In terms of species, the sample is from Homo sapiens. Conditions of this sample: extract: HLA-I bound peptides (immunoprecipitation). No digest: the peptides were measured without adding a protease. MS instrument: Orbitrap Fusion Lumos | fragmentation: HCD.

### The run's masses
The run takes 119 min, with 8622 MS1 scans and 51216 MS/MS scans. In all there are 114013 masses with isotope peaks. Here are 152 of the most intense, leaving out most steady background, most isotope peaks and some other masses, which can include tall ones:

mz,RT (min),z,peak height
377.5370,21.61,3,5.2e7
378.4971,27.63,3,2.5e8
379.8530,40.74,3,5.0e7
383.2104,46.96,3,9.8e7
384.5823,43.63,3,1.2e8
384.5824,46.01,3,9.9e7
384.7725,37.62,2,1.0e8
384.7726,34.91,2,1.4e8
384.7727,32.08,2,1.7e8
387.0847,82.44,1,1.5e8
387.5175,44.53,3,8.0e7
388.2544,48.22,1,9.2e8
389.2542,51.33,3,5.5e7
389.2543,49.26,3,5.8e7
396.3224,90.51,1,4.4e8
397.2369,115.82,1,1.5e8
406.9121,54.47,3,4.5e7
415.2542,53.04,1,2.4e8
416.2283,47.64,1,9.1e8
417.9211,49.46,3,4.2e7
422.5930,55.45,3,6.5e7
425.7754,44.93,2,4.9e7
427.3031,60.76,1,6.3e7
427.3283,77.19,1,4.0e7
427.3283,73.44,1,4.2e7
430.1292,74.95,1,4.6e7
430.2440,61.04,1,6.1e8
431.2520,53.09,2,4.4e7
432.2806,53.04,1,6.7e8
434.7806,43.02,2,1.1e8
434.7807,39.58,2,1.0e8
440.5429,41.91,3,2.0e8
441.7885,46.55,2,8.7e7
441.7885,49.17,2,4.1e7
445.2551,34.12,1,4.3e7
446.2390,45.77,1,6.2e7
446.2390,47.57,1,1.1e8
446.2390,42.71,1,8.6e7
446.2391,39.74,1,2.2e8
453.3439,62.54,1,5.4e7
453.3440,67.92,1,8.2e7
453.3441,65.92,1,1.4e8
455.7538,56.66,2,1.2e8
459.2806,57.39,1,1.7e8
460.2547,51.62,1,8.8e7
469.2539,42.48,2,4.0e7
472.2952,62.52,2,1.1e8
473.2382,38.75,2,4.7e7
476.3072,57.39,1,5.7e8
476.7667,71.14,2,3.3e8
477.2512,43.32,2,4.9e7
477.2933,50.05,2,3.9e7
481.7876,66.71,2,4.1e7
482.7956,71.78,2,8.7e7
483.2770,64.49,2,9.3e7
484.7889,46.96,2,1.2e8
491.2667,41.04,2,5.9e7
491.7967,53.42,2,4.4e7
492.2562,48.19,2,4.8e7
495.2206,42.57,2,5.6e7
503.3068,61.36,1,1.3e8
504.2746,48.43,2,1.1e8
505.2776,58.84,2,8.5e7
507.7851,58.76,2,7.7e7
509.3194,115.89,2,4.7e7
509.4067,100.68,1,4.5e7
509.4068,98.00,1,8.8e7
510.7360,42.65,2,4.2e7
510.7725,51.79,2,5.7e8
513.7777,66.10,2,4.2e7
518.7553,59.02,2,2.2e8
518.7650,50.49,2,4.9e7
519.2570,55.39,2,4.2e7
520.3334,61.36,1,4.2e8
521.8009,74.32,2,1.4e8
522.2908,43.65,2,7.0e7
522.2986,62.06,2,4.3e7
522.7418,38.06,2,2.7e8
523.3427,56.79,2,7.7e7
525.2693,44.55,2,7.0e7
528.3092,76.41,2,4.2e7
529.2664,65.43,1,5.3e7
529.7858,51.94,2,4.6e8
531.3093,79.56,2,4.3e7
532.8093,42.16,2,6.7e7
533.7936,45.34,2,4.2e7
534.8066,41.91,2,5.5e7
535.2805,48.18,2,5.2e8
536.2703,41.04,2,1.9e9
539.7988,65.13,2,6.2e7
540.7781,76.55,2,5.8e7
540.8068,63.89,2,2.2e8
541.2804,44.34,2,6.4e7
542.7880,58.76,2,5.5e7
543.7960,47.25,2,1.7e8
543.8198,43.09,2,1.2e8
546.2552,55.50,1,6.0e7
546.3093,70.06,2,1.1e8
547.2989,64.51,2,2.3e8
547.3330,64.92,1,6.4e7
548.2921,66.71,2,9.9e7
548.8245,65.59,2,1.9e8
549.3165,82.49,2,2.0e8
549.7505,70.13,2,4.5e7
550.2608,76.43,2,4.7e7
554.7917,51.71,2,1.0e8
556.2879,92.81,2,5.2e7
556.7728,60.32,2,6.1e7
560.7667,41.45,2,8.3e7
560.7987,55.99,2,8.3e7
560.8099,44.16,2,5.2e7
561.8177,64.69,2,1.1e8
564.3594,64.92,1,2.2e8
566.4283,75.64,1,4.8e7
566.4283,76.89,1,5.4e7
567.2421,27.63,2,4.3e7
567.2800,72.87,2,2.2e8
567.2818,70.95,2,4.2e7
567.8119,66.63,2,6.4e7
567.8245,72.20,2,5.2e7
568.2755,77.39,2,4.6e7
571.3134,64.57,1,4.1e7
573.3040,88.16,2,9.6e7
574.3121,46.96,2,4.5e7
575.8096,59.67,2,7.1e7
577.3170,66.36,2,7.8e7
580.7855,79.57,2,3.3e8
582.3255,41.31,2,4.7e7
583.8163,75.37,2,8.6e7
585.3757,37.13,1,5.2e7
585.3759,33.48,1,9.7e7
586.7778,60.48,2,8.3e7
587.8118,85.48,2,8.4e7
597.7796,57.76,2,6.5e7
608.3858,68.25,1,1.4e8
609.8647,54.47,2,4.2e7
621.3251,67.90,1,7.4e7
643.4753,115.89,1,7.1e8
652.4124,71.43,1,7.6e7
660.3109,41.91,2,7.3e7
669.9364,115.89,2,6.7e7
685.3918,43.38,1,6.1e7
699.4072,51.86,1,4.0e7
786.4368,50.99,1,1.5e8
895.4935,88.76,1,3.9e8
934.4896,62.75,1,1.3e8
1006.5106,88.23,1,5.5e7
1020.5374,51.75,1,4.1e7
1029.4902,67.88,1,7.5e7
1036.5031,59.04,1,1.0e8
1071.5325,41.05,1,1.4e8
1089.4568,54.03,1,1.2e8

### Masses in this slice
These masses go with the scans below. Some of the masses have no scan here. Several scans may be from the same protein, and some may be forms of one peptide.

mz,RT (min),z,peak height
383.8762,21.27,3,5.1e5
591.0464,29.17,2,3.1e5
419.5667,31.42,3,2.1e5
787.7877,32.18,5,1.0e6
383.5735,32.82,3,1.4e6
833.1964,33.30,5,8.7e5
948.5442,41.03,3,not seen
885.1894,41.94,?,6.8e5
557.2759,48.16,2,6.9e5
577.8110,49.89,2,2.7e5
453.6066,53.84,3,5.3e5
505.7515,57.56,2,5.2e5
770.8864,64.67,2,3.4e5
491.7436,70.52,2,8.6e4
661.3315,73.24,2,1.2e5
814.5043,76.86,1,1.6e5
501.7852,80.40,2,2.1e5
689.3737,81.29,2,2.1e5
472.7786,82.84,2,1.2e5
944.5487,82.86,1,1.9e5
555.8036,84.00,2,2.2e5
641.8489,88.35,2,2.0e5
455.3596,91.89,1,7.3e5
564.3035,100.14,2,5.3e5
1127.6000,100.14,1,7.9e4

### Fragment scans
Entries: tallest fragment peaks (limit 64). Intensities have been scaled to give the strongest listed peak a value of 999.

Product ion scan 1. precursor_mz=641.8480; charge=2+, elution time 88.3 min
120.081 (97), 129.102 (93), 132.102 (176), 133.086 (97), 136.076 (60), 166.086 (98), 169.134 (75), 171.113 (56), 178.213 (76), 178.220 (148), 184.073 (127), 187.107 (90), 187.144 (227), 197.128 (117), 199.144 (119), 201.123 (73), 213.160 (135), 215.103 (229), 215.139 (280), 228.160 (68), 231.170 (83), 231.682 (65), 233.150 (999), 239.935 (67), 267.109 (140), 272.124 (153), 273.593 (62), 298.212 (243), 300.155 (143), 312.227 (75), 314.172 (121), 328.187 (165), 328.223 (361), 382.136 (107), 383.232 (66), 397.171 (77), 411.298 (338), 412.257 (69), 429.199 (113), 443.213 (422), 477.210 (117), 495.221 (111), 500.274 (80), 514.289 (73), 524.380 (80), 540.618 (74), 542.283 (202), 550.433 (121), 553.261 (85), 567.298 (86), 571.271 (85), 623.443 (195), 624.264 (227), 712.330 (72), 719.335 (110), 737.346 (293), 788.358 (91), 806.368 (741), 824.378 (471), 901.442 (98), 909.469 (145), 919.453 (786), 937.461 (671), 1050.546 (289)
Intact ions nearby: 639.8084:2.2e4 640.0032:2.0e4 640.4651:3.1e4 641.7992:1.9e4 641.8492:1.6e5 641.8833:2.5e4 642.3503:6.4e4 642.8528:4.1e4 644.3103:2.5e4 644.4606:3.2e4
Putative peptide: EHDIELSLITL (secure)
Fragment matches: y1 at 132.102; y2 at 233.150; b2 at 267.109; b3 at 382.136; b4 at 495.221; b5 at 624.264; b6 at 737.346; b7 at 824.378; b8 at 937.461; b9 at 1050.546; y2-H2O at 215.139; y3-H2O at 328.223; b4-H2O at 477.210; b6-H2O at 719.335; b7-H2O at 806.368; b8-H2O at 919.453; b10-H2O^2+ at 567.298; a8 at 909.469; int LS at 201.123

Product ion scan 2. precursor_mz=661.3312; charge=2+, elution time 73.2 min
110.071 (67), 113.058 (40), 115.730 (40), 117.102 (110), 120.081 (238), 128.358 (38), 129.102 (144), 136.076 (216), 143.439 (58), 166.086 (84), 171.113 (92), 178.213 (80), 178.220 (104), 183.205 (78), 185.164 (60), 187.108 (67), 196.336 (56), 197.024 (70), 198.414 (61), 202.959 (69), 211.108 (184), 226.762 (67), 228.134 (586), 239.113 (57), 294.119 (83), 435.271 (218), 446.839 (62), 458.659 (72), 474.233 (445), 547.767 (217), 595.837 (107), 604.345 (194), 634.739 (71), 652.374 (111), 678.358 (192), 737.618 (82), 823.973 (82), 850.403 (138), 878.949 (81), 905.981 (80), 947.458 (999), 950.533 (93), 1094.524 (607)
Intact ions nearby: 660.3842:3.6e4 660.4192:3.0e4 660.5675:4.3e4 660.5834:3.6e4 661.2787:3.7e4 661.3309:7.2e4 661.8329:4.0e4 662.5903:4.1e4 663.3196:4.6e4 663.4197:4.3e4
Putative peptide: VQFPGDQDLRF (secure)
Fragment matches: y1 at 166.086; y3 at 435.271; y5 at 678.358; y7 at 850.403; y8 at 947.458; y8^2+ at 474.233; y9 at 1094.524; y9^2+ at 547.767; b2 at 228.134; b2-NH3 at 211.108; imm F at 120.081

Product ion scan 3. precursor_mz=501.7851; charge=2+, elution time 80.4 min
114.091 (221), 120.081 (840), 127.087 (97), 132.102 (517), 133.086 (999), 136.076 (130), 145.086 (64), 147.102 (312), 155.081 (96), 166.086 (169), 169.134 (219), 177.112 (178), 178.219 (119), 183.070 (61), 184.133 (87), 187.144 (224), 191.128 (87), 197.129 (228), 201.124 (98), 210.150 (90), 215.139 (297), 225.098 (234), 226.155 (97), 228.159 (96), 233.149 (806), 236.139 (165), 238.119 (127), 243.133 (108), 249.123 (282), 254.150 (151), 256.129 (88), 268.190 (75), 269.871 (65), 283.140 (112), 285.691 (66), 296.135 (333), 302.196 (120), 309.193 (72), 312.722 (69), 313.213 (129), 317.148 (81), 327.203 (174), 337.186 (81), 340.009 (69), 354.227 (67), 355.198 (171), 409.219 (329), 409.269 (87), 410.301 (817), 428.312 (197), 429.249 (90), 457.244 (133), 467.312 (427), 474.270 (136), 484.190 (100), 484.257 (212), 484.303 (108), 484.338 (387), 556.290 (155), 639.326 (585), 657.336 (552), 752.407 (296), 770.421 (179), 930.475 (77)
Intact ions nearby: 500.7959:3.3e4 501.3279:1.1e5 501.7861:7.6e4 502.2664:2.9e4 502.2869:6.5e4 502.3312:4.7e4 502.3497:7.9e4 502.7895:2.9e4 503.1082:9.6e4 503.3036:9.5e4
Putative peptide: SHAIFTITI (secure)
Fragment matches: y1 at 132.102; y2 at 233.149; b2 at 225.098; b3 at 296.135; b4 at 409.219; b5 at 556.290; b6 at 657.336; b7 at 770.421; y1-H2O at 114.091; y2-H2O at 215.139; b6-H2O at 639.326; b7-H2O at 752.407; imm F at 120.081

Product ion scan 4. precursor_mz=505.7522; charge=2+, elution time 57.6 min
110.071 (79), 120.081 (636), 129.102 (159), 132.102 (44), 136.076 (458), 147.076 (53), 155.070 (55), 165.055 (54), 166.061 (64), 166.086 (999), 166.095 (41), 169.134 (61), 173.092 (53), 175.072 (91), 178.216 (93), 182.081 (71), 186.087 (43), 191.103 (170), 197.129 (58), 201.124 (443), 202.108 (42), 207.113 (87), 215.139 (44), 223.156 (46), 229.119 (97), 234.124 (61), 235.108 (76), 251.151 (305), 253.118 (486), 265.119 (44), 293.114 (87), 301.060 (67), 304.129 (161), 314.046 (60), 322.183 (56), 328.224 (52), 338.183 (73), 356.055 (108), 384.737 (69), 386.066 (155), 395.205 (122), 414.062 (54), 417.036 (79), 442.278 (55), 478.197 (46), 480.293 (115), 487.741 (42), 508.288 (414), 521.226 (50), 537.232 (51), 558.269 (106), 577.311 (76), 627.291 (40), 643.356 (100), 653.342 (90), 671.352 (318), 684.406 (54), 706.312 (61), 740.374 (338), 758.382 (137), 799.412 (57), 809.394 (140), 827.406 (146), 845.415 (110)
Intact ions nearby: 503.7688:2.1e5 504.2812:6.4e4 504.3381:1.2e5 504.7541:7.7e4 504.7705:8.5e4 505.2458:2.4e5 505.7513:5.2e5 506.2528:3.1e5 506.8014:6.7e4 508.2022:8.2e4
Putative peptide: IHSGLYSSF (secure)
Fragment matches: y1 at 166.086; y2 at 253.118; b2 at 251.151; b3 at 338.183; b4 at 395.205; b5 at 508.288; b6 at 671.352; b7 at 758.382; b8 at 845.415; y2-H2O at 235.108; b6-H2O at 653.342; b7-H2O at 740.374; b8-H2O at 827.406; a2 at 223.156; a5 at 480.293; a6 at 643.356; int SS-CO at 147.076; int SS at 175.072; imm H at 110.071; imm F at 120.081; imm Y at 136.076

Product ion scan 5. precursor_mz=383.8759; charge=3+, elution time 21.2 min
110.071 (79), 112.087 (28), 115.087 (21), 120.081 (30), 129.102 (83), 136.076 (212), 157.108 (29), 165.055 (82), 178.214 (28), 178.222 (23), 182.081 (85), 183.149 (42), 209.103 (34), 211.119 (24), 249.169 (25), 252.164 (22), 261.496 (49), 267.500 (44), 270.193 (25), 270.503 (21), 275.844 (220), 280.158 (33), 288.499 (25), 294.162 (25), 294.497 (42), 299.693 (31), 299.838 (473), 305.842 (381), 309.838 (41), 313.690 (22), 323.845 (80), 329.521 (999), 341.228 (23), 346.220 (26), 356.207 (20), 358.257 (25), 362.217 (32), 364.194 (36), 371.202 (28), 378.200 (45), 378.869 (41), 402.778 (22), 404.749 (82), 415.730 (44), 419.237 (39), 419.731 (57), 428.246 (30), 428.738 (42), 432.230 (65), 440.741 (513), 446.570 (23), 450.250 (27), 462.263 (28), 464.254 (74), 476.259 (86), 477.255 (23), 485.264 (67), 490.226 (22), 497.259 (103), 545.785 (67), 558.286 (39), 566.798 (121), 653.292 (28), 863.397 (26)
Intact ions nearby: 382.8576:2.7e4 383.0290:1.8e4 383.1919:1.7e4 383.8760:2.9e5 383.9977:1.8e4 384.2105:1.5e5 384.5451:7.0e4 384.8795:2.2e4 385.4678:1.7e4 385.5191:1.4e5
Putative peptide: RLARERDAY (secure)
Fragment matches: y1 at 182.081; y5 at 653.292; y8^2+ at 497.259; b2 at 270.193; b3 at 341.228; b4^2+ at 249.169; b5^2+ at 313.690; y7-NH3 at 863.397; b7-NH3^2+ at 440.741; b8-NH3^2+ at 476.259; p-NH3^3+ at 378.200; imm R-NH3 at 112.087; imm Y at 136.076

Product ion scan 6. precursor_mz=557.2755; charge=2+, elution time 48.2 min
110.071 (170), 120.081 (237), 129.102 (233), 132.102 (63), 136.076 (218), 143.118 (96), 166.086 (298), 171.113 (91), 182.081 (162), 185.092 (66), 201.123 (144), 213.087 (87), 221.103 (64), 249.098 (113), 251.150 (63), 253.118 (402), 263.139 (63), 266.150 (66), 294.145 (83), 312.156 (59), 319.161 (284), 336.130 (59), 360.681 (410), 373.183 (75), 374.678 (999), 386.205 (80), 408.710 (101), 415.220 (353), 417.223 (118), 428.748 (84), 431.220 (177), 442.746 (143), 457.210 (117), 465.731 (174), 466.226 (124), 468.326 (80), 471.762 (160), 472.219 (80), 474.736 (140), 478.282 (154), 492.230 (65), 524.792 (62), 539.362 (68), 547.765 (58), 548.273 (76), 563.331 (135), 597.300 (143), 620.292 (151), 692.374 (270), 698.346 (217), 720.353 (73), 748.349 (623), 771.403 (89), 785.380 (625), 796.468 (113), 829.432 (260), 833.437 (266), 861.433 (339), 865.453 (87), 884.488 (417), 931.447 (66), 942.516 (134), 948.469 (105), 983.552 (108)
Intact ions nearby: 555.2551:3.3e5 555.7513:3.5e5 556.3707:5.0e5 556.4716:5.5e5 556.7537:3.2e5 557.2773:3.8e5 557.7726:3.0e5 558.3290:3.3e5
Putative peptide: [Gln->pyro-Glu]-QHSRQQLSF (secure)
Fragment matches: y1 at 166.086; y2 at 253.118; y7 at 865.453; b2 at 249.098; b3 at 336.130; b4 at 492.230; b5 at 620.292; b6 at 748.349; b6^2+ at 374.678; b7 at 861.433; b7^2+ at 431.220; b8 at 948.469; b8^2+ at 474.736; b8-NH3 at 931.447; b8-H2O^2+ at 465.731; b8-NH3^2+ at 466.226; a2 at 221.103; a6 at 720.353; a7 at 833.437; p-H2O^2+ at 548.273; imm H at 110.071; imm F at 120.081
Looks chimeric with: AVIHEIQRF (2+), giving b2 at 171.113; y4 at 563.331; y5 at 692.374; y6 at 829.432; y7 at 942.516

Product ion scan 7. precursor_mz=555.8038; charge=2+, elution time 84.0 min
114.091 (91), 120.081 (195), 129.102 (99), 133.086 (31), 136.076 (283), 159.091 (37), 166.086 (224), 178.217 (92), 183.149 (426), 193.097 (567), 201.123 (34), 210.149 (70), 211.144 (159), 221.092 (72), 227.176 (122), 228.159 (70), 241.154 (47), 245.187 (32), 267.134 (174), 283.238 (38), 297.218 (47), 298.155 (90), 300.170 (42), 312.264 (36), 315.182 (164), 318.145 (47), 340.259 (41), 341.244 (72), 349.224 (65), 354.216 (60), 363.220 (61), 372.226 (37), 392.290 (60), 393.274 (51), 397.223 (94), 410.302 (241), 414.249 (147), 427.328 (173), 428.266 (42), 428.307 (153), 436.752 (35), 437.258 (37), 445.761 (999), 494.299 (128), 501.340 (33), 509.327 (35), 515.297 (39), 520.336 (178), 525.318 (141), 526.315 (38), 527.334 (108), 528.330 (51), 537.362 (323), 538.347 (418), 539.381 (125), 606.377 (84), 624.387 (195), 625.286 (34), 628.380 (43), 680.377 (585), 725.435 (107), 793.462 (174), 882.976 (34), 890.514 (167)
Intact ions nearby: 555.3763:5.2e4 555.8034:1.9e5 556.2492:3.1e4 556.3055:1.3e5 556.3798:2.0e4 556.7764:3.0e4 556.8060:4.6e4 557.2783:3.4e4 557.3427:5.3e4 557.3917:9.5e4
Putative peptide: GYPLWKVTF (secure)
Fragment matches: y1 at 166.086; y2 at 267.134; y4 at 494.299; y5 at 680.377; y6 at 793.462; y7 at 890.514; y7^2+ at 445.761; b2 at 221.092; b3 at 318.145; y7-H2O^2+ at 436.752; a2 at 193.097; int PL-CO at 183.149; int VT at 201.123; int PL at 211.144; int LW at 300.170; int WK at 315.182; int PLW at 397.223; int WKV at 414.249; int LWK at 428.266; int WKVT at 515.297; int PLWK at 525.318; int LWKV at 527.334; int PLWKV at 624.387; int PLWKVT at 725.435; imm F at 120.081; imm Y at 136.076; imm W at 159.091; y7-H2O^2+ iso1 at 437.258

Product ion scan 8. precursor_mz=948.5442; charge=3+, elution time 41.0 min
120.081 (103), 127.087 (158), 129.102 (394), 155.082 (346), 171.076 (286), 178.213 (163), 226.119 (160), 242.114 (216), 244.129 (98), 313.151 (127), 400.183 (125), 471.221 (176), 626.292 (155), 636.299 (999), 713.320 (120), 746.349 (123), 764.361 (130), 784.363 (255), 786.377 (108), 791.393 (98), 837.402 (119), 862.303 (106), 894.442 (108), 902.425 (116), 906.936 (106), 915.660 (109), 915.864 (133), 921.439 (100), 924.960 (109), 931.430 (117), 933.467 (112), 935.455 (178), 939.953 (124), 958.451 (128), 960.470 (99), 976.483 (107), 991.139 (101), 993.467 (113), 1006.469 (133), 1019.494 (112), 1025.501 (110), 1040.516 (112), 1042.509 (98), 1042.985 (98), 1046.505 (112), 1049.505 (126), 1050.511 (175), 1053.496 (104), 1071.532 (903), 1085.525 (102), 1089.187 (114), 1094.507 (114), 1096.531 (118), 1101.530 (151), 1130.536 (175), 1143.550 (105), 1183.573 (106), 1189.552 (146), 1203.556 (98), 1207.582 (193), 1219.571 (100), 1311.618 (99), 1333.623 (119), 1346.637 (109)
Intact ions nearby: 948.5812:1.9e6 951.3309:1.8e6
Putative peptide: no confident match

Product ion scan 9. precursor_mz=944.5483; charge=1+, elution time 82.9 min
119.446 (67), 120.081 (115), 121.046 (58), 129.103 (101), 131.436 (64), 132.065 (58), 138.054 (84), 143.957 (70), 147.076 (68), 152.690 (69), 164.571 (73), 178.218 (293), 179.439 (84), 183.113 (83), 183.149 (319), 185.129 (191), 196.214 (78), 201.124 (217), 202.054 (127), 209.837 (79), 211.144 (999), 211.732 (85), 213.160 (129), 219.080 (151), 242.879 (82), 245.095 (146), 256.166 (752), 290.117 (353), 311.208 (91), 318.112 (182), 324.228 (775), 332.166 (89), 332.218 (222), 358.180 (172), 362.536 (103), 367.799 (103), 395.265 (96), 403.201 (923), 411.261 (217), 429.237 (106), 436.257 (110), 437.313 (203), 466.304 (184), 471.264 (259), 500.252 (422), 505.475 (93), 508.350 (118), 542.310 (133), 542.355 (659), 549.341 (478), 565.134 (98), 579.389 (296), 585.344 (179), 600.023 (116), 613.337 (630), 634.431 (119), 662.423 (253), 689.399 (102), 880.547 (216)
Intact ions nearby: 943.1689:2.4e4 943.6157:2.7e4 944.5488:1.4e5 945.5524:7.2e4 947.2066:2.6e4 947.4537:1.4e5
Putative peptide: IAAM[Oxidation]PLISL (secure)
Fragment matches: y3 at 332.218; y5 at 542.355; b2 at 185.129; b3 at 256.166; b4 at 403.201; b5 at 500.252; b6 at 613.337; y2-H2O at 201.124; b5-CH4SO at 436.257; b6-CH4SO at 549.341; b7-CH4SO at 662.423; a6 at 585.344; p-CH4SO at 880.547; int AAM[Oxidation] at 290.117; int PLI at 324.228; int M[Oxidation]PL at 358.180; int PLIS at 411.261; int M[Oxidation]PLI at 471.264

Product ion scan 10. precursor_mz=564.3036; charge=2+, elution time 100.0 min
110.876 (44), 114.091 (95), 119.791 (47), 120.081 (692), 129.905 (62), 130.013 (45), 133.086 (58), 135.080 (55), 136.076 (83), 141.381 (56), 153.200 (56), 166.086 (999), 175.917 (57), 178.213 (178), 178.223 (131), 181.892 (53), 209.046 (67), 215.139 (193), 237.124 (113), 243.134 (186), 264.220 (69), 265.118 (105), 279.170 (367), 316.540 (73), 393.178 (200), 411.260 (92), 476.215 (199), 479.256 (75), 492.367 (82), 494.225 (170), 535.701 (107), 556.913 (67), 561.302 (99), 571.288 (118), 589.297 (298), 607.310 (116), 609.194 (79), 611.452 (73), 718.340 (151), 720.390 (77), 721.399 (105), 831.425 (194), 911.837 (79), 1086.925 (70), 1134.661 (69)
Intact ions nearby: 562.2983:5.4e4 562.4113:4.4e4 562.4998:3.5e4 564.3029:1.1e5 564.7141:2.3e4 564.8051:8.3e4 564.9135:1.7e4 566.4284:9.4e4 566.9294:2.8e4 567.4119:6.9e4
Putative peptide: TYQTIIELF (secure)
Fragment matches: y1 at 166.086; y2 at 279.170; b2 at 265.118; b3 at 393.178; b4 at 494.225; b5 at 607.310; b6 at 720.390; b4-H2O at 476.215; b5-H2O at 589.297; b7-H2O at 831.425; a2 at 237.124; int TI at 215.139; int IE at 243.134; imm F at 120.081; imm Y at 136.076

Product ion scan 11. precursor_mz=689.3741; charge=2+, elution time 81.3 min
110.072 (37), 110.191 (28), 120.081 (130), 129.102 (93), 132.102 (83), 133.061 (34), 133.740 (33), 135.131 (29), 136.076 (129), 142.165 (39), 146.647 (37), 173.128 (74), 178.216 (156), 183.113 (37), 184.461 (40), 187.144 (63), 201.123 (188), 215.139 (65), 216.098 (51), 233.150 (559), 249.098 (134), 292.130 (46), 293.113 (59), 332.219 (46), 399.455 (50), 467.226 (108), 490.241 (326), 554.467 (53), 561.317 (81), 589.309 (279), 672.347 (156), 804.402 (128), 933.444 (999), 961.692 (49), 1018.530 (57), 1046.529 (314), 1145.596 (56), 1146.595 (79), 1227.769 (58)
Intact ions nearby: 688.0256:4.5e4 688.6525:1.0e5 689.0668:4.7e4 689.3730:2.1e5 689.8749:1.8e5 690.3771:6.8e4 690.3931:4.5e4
Putative peptide: [Gln->pyro-Glu]-QHIQVTNEIVTL (secure)
Fragment matches: y1 at 132.102; y2 at 233.150; y3 at 332.219; b2 at 249.098; b4 at 490.241; b5 at 589.309; b7 at 804.402; b8 at 933.444; b8^2+ at 467.226; b9 at 1046.529; b10 at 1145.596; y2-H2O at 215.139; b6-H2O at 672.347; a5 at 561.317; a9 at 1018.530; int VT-CO at 173.128; int VT-H2O at 183.113; int VT at 201.123; int TN at 216.098; imm H at 110.072; b10 iso1 at 1146.595

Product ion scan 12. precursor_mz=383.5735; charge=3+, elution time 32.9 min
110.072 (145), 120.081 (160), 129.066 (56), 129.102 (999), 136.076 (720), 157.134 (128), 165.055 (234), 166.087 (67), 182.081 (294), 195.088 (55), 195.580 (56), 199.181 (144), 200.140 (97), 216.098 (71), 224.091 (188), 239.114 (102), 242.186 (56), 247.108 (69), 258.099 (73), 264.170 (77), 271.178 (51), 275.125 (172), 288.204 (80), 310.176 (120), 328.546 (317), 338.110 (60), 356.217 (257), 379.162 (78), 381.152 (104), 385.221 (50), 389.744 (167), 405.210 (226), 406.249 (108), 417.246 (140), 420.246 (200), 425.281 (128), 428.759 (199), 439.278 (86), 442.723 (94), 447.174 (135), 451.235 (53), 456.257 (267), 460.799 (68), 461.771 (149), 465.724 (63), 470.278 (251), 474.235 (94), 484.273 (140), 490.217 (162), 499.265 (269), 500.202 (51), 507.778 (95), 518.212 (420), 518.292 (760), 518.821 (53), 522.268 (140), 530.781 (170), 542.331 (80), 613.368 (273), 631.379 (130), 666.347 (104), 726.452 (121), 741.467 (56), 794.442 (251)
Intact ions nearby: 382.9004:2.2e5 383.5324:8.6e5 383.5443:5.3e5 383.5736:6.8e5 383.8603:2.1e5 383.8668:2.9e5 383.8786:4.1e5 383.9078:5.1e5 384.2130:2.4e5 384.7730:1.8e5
Putative peptide: ILKKGDIAKY (secure)
Fragment matches: y1 at 182.081; y2 at 310.176; y6 at 666.347; y7 at 794.442; y8^2+ at 461.771; b4^2+ at 242.186; a2 at 199.181; imm Y at 136.076
Looks chimeric with: HHDGAITERL (3+), giving b2 at 275.125; y2 at 288.204; y3 at 417.246; b4 at 447.174; b5 at 518.212; y4 at 518.292; y5 at 631.379

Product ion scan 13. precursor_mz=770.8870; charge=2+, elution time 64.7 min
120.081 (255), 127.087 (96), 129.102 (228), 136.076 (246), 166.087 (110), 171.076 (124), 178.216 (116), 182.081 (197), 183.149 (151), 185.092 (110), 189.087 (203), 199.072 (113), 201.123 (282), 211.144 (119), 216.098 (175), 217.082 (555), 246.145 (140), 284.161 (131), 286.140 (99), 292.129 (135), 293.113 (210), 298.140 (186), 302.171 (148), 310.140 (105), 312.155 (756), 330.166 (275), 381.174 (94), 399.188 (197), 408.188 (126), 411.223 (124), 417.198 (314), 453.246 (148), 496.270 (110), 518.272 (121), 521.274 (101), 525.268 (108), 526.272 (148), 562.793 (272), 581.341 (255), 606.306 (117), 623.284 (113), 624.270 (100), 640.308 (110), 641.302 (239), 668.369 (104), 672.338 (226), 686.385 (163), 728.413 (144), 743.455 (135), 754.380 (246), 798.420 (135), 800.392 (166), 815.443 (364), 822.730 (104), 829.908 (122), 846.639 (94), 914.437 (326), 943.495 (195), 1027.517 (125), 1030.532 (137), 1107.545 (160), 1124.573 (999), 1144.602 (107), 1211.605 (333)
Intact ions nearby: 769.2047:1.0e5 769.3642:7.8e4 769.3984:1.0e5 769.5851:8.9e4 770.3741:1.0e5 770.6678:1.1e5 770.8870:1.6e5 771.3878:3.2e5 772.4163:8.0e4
Putative peptide: DTISPLNQKFSQY (secure)
Fragment matches: y1 at 182.081; y2 at 310.140; y5 at 672.338; y6 at 800.392; y7 at 914.437; y8 at 1027.517; y9 at 1124.573; y9^2+ at 562.793; y10 at 1211.605; y10^2+ at 606.306; b2 at 217.082; b3 at 330.166; b4 at 417.198; b10 at 1144.602; y2-H2O at 292.129; y2-NH3 at 293.113; y9-NH3 at 1107.545; b2-H2O at 199.072; b3-H2O at 312.155; b4-H2O at 399.188; a2 at 189.087; a3 at 302.171; int PL-CO at 183.149; int SP at 185.092; int IS at 201.123; int PL at 211.144; int SQ at 216.098; int PLNQ at 453.246; int NQKF at 518.272; int PLNQK at 581.341; int PLNQKF at 728.413; imm F at 120.081; imm Y at 136.076

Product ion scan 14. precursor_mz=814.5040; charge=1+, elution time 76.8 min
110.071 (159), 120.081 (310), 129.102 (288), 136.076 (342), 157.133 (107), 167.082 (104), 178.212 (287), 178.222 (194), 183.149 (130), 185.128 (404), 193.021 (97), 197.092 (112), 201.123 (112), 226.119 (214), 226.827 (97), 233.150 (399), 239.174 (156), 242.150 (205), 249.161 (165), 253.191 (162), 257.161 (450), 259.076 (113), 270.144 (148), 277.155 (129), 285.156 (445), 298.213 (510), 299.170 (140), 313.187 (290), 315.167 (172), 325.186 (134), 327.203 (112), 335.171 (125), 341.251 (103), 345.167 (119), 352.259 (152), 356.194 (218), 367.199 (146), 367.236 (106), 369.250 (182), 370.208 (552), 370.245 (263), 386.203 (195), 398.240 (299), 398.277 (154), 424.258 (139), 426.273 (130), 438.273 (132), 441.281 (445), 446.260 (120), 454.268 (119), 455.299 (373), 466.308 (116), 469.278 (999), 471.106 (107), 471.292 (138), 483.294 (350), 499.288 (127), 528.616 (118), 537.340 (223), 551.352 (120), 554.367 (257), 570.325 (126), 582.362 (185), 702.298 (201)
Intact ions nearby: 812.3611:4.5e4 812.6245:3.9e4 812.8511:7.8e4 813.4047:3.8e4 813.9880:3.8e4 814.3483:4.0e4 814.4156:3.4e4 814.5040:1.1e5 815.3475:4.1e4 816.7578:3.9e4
Putative peptide: LAIAGGVTL (secure)
Fragment matches: y2 at 233.150; y5 at 446.260; b2 at 185.128; b3 at 298.213; b4 at 369.250; b5 at 426.273; b6 at 483.294; b7 at 582.362; y6-H2O at 499.288; a2 at 157.133; a5 at 398.277; a6 at 455.299; a7 at 554.367

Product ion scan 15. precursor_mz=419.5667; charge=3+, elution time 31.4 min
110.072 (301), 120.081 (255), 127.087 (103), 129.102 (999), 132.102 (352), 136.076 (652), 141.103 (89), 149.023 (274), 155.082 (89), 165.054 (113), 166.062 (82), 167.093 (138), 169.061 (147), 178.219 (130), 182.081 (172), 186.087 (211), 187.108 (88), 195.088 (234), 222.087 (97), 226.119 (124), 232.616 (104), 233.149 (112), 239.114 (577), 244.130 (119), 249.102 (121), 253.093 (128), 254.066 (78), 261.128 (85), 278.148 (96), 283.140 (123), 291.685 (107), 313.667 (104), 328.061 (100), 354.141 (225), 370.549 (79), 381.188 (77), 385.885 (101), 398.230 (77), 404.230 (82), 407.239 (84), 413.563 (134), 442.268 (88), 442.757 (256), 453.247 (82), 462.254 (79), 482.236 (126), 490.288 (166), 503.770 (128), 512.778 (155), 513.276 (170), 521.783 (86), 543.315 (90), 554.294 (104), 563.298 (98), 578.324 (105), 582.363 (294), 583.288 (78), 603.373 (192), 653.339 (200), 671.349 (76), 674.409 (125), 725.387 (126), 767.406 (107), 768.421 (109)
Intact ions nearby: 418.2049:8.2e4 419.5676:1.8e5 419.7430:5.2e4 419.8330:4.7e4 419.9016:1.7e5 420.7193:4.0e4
Putative peptide: THDKTALKETL (secure)
Fragment matches: y1 at 132.102; y2 at 233.149; y4 at 490.288; y5 at 603.373; y6 at 674.409; y10^2+ at 578.324; y10^3+ at 385.885; b2 at 239.114; b3 at 354.141; b4 at 482.236; b5 at 583.288; b7 at 767.406; b9^2+ at 512.778; b10^2+ at 563.298; b4-H2O^2+ at 232.616; b5-H2O^2+ at 283.140; b9-H2O^2+ at 503.770; b10-H2O^2+ at 554.294; p-H2O^3+ at 413.563; int HDK at 381.188; int ALKE at 442.268; imm H at 110.072; b9^2+ iso1 at 513.276

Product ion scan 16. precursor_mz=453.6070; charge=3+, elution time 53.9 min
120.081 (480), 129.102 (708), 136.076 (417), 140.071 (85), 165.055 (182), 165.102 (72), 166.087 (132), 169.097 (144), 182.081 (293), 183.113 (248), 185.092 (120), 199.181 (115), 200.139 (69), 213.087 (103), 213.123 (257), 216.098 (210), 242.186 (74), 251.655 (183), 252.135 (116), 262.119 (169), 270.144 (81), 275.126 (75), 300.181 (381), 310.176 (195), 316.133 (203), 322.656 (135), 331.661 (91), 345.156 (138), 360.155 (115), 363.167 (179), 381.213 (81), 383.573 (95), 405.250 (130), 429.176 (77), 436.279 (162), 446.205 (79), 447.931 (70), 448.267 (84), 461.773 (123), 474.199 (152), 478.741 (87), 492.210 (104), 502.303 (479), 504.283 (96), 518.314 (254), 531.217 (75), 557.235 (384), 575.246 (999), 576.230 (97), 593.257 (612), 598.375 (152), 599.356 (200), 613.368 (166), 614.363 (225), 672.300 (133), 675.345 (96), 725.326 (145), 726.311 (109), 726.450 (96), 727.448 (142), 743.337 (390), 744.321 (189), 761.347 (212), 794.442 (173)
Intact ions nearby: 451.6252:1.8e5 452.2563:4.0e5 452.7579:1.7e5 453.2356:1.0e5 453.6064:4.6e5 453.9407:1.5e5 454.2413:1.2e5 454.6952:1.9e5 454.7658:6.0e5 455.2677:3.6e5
Relative to scan 12, the neutral mass is about 210.10 Da heavier. The peaks in common include that scan's y1, y2, y7 and y8^2+.
Putative peptide: [Gln->pyro-Glu]-QVILKKGDIAKY (probable)
Fragment matches: y1 at 182.081; y2 at 310.176; y3 at 381.213; y7 at 794.442; y8^2+ at 461.773; y9^2+ at 518.314; y10^3+ at 383.573; a2 at 183.113; p-NH3^3+ at 447.931; imm Y at 136.076; p-NH3^3+ iso1 at 448.267

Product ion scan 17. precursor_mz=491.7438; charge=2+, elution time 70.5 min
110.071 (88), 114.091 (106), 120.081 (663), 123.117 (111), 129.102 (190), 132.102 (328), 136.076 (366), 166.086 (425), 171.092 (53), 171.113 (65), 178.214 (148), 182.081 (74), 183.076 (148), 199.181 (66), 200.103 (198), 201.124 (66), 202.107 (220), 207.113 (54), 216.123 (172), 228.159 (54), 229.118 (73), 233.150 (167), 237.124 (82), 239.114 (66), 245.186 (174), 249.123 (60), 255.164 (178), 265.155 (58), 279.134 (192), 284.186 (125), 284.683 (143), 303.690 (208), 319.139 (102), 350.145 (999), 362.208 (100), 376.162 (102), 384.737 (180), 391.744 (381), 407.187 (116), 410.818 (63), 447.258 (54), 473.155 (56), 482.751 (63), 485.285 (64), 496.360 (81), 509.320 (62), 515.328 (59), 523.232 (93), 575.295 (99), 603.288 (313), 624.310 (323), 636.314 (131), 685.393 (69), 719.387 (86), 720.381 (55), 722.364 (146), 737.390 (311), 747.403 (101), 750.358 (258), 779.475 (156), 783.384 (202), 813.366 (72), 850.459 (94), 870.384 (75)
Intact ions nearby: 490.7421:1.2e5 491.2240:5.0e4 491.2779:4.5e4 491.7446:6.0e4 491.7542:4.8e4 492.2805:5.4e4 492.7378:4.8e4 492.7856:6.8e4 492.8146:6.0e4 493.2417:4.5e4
Putative peptide: AQFLFGHY (secure)
Fragment matches: y1 at 182.081; y2 at 319.139; y3 at 376.162; y4 at 523.232; y5 at 636.314; y6 at 783.384; b2 at 200.103; b2-NH3 at 183.076; imm H at 110.071; imm F at 120.081; imm Y at 136.076

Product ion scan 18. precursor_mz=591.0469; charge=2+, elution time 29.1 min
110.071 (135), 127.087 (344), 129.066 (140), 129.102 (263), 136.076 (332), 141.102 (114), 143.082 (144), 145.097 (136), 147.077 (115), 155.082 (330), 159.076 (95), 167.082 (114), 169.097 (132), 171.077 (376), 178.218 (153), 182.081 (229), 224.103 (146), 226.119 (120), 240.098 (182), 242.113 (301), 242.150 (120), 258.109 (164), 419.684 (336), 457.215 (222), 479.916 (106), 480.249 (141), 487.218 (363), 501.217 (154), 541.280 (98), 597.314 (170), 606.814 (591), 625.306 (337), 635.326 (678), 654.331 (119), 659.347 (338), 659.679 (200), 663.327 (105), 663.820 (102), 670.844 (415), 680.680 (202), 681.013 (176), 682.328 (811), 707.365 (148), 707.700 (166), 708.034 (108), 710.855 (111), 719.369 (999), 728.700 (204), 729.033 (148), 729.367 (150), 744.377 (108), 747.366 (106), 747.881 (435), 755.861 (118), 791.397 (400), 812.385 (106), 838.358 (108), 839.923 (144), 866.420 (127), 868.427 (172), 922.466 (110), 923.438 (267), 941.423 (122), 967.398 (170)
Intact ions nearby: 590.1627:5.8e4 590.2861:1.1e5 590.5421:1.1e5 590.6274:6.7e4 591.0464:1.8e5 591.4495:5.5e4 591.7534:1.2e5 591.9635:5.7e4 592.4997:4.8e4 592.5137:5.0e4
Putative peptide: no confident match

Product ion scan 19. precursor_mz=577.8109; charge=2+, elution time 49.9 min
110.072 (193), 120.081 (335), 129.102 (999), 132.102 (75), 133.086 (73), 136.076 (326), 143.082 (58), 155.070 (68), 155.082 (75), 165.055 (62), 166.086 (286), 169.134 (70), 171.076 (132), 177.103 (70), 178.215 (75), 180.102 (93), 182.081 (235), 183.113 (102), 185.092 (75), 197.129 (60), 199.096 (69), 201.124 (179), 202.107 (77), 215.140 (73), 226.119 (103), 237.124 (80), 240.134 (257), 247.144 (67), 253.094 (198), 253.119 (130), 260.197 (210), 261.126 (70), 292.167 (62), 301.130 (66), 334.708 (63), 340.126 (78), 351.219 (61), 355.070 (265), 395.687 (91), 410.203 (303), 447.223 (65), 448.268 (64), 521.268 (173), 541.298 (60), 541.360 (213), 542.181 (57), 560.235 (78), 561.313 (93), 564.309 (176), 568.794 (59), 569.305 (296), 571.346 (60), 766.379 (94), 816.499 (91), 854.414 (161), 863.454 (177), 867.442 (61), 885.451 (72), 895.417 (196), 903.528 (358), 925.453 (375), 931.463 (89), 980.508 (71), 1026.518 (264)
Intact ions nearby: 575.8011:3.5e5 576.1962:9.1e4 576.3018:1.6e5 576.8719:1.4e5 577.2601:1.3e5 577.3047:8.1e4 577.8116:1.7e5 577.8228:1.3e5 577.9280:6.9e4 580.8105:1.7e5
Putative peptide: KYMETIEKL (secure)
Fragment matches: y1 at 132.102; y2 at 260.197; y7 at 863.454; y8 at 1026.518; b2 at 292.167; b6 at 766.379; b7 at 895.417; imm Y at 136.076

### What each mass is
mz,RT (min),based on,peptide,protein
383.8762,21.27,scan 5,RLARERDAY,MAFB
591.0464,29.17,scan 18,unknown,-
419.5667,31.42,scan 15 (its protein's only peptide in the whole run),THDKTALKETL,PDGFB (rests on one peptide)
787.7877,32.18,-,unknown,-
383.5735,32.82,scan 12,ILKKGDIAKY,ESPN
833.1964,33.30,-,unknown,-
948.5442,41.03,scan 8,unknown,-
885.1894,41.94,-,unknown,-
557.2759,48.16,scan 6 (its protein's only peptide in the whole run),[Gln->pyro-Glu]-QHSRQQLSF,SMG8 (rests on one peptide)
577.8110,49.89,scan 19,KYMETIEKL,PPP1R21
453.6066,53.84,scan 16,[Gln->pyro-Glu]-QVILKKGDIAKY,ESPN
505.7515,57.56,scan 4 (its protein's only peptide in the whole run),IHSGLYSSF,ELK3 (or a close relative) (rests on one peptide)
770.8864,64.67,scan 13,DTISPLNQKFSQY,PPP1R21
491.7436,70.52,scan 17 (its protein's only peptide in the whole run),AQFLFGHY,TPCN2 (rests on one peptide)
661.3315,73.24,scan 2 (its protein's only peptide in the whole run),VQFPGDQDLRF,CDK12 (rests on one peptide)
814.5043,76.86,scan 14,LAIAGGVTL,RNF19A
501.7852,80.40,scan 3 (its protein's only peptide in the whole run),SHAIFTITI,KIF3A (rests on one peptide)
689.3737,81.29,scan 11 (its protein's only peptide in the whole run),[Gln->pyro-Glu]-QHIQVTNEIVTL,TEK (rests on one peptide)
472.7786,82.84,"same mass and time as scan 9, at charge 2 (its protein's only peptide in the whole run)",IAAM[Oxidation]PLISL,ABCD3 (rests on one peptide)
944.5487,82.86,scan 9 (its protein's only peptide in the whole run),IAAM[Oxidation]PLISL,ABCD3 (rests on one peptide)
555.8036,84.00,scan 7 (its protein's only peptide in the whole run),GYPLWKVTF,PNP (rests on one peptide)
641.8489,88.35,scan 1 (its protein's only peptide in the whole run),EHDIELSLITL,SGSM3 (rests on one peptide)
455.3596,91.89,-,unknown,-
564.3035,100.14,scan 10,TYQTIIELF,ARHGAP35
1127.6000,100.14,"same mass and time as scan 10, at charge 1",TYQTIIELF,ARHGAP35

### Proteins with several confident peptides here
- Scans 12 and 16: 2 peptides of Espin (ESPN, B1AK53). These scans cover residues 843-854 of its 854 residues.
- Scans 13 and 19: 2 peptides of Protein phosphatase 1 regulatory subunit 21 (PPP1R21, Q6ZMI0). These scans cover residues 164-172 and 291-303 of its 780 residues.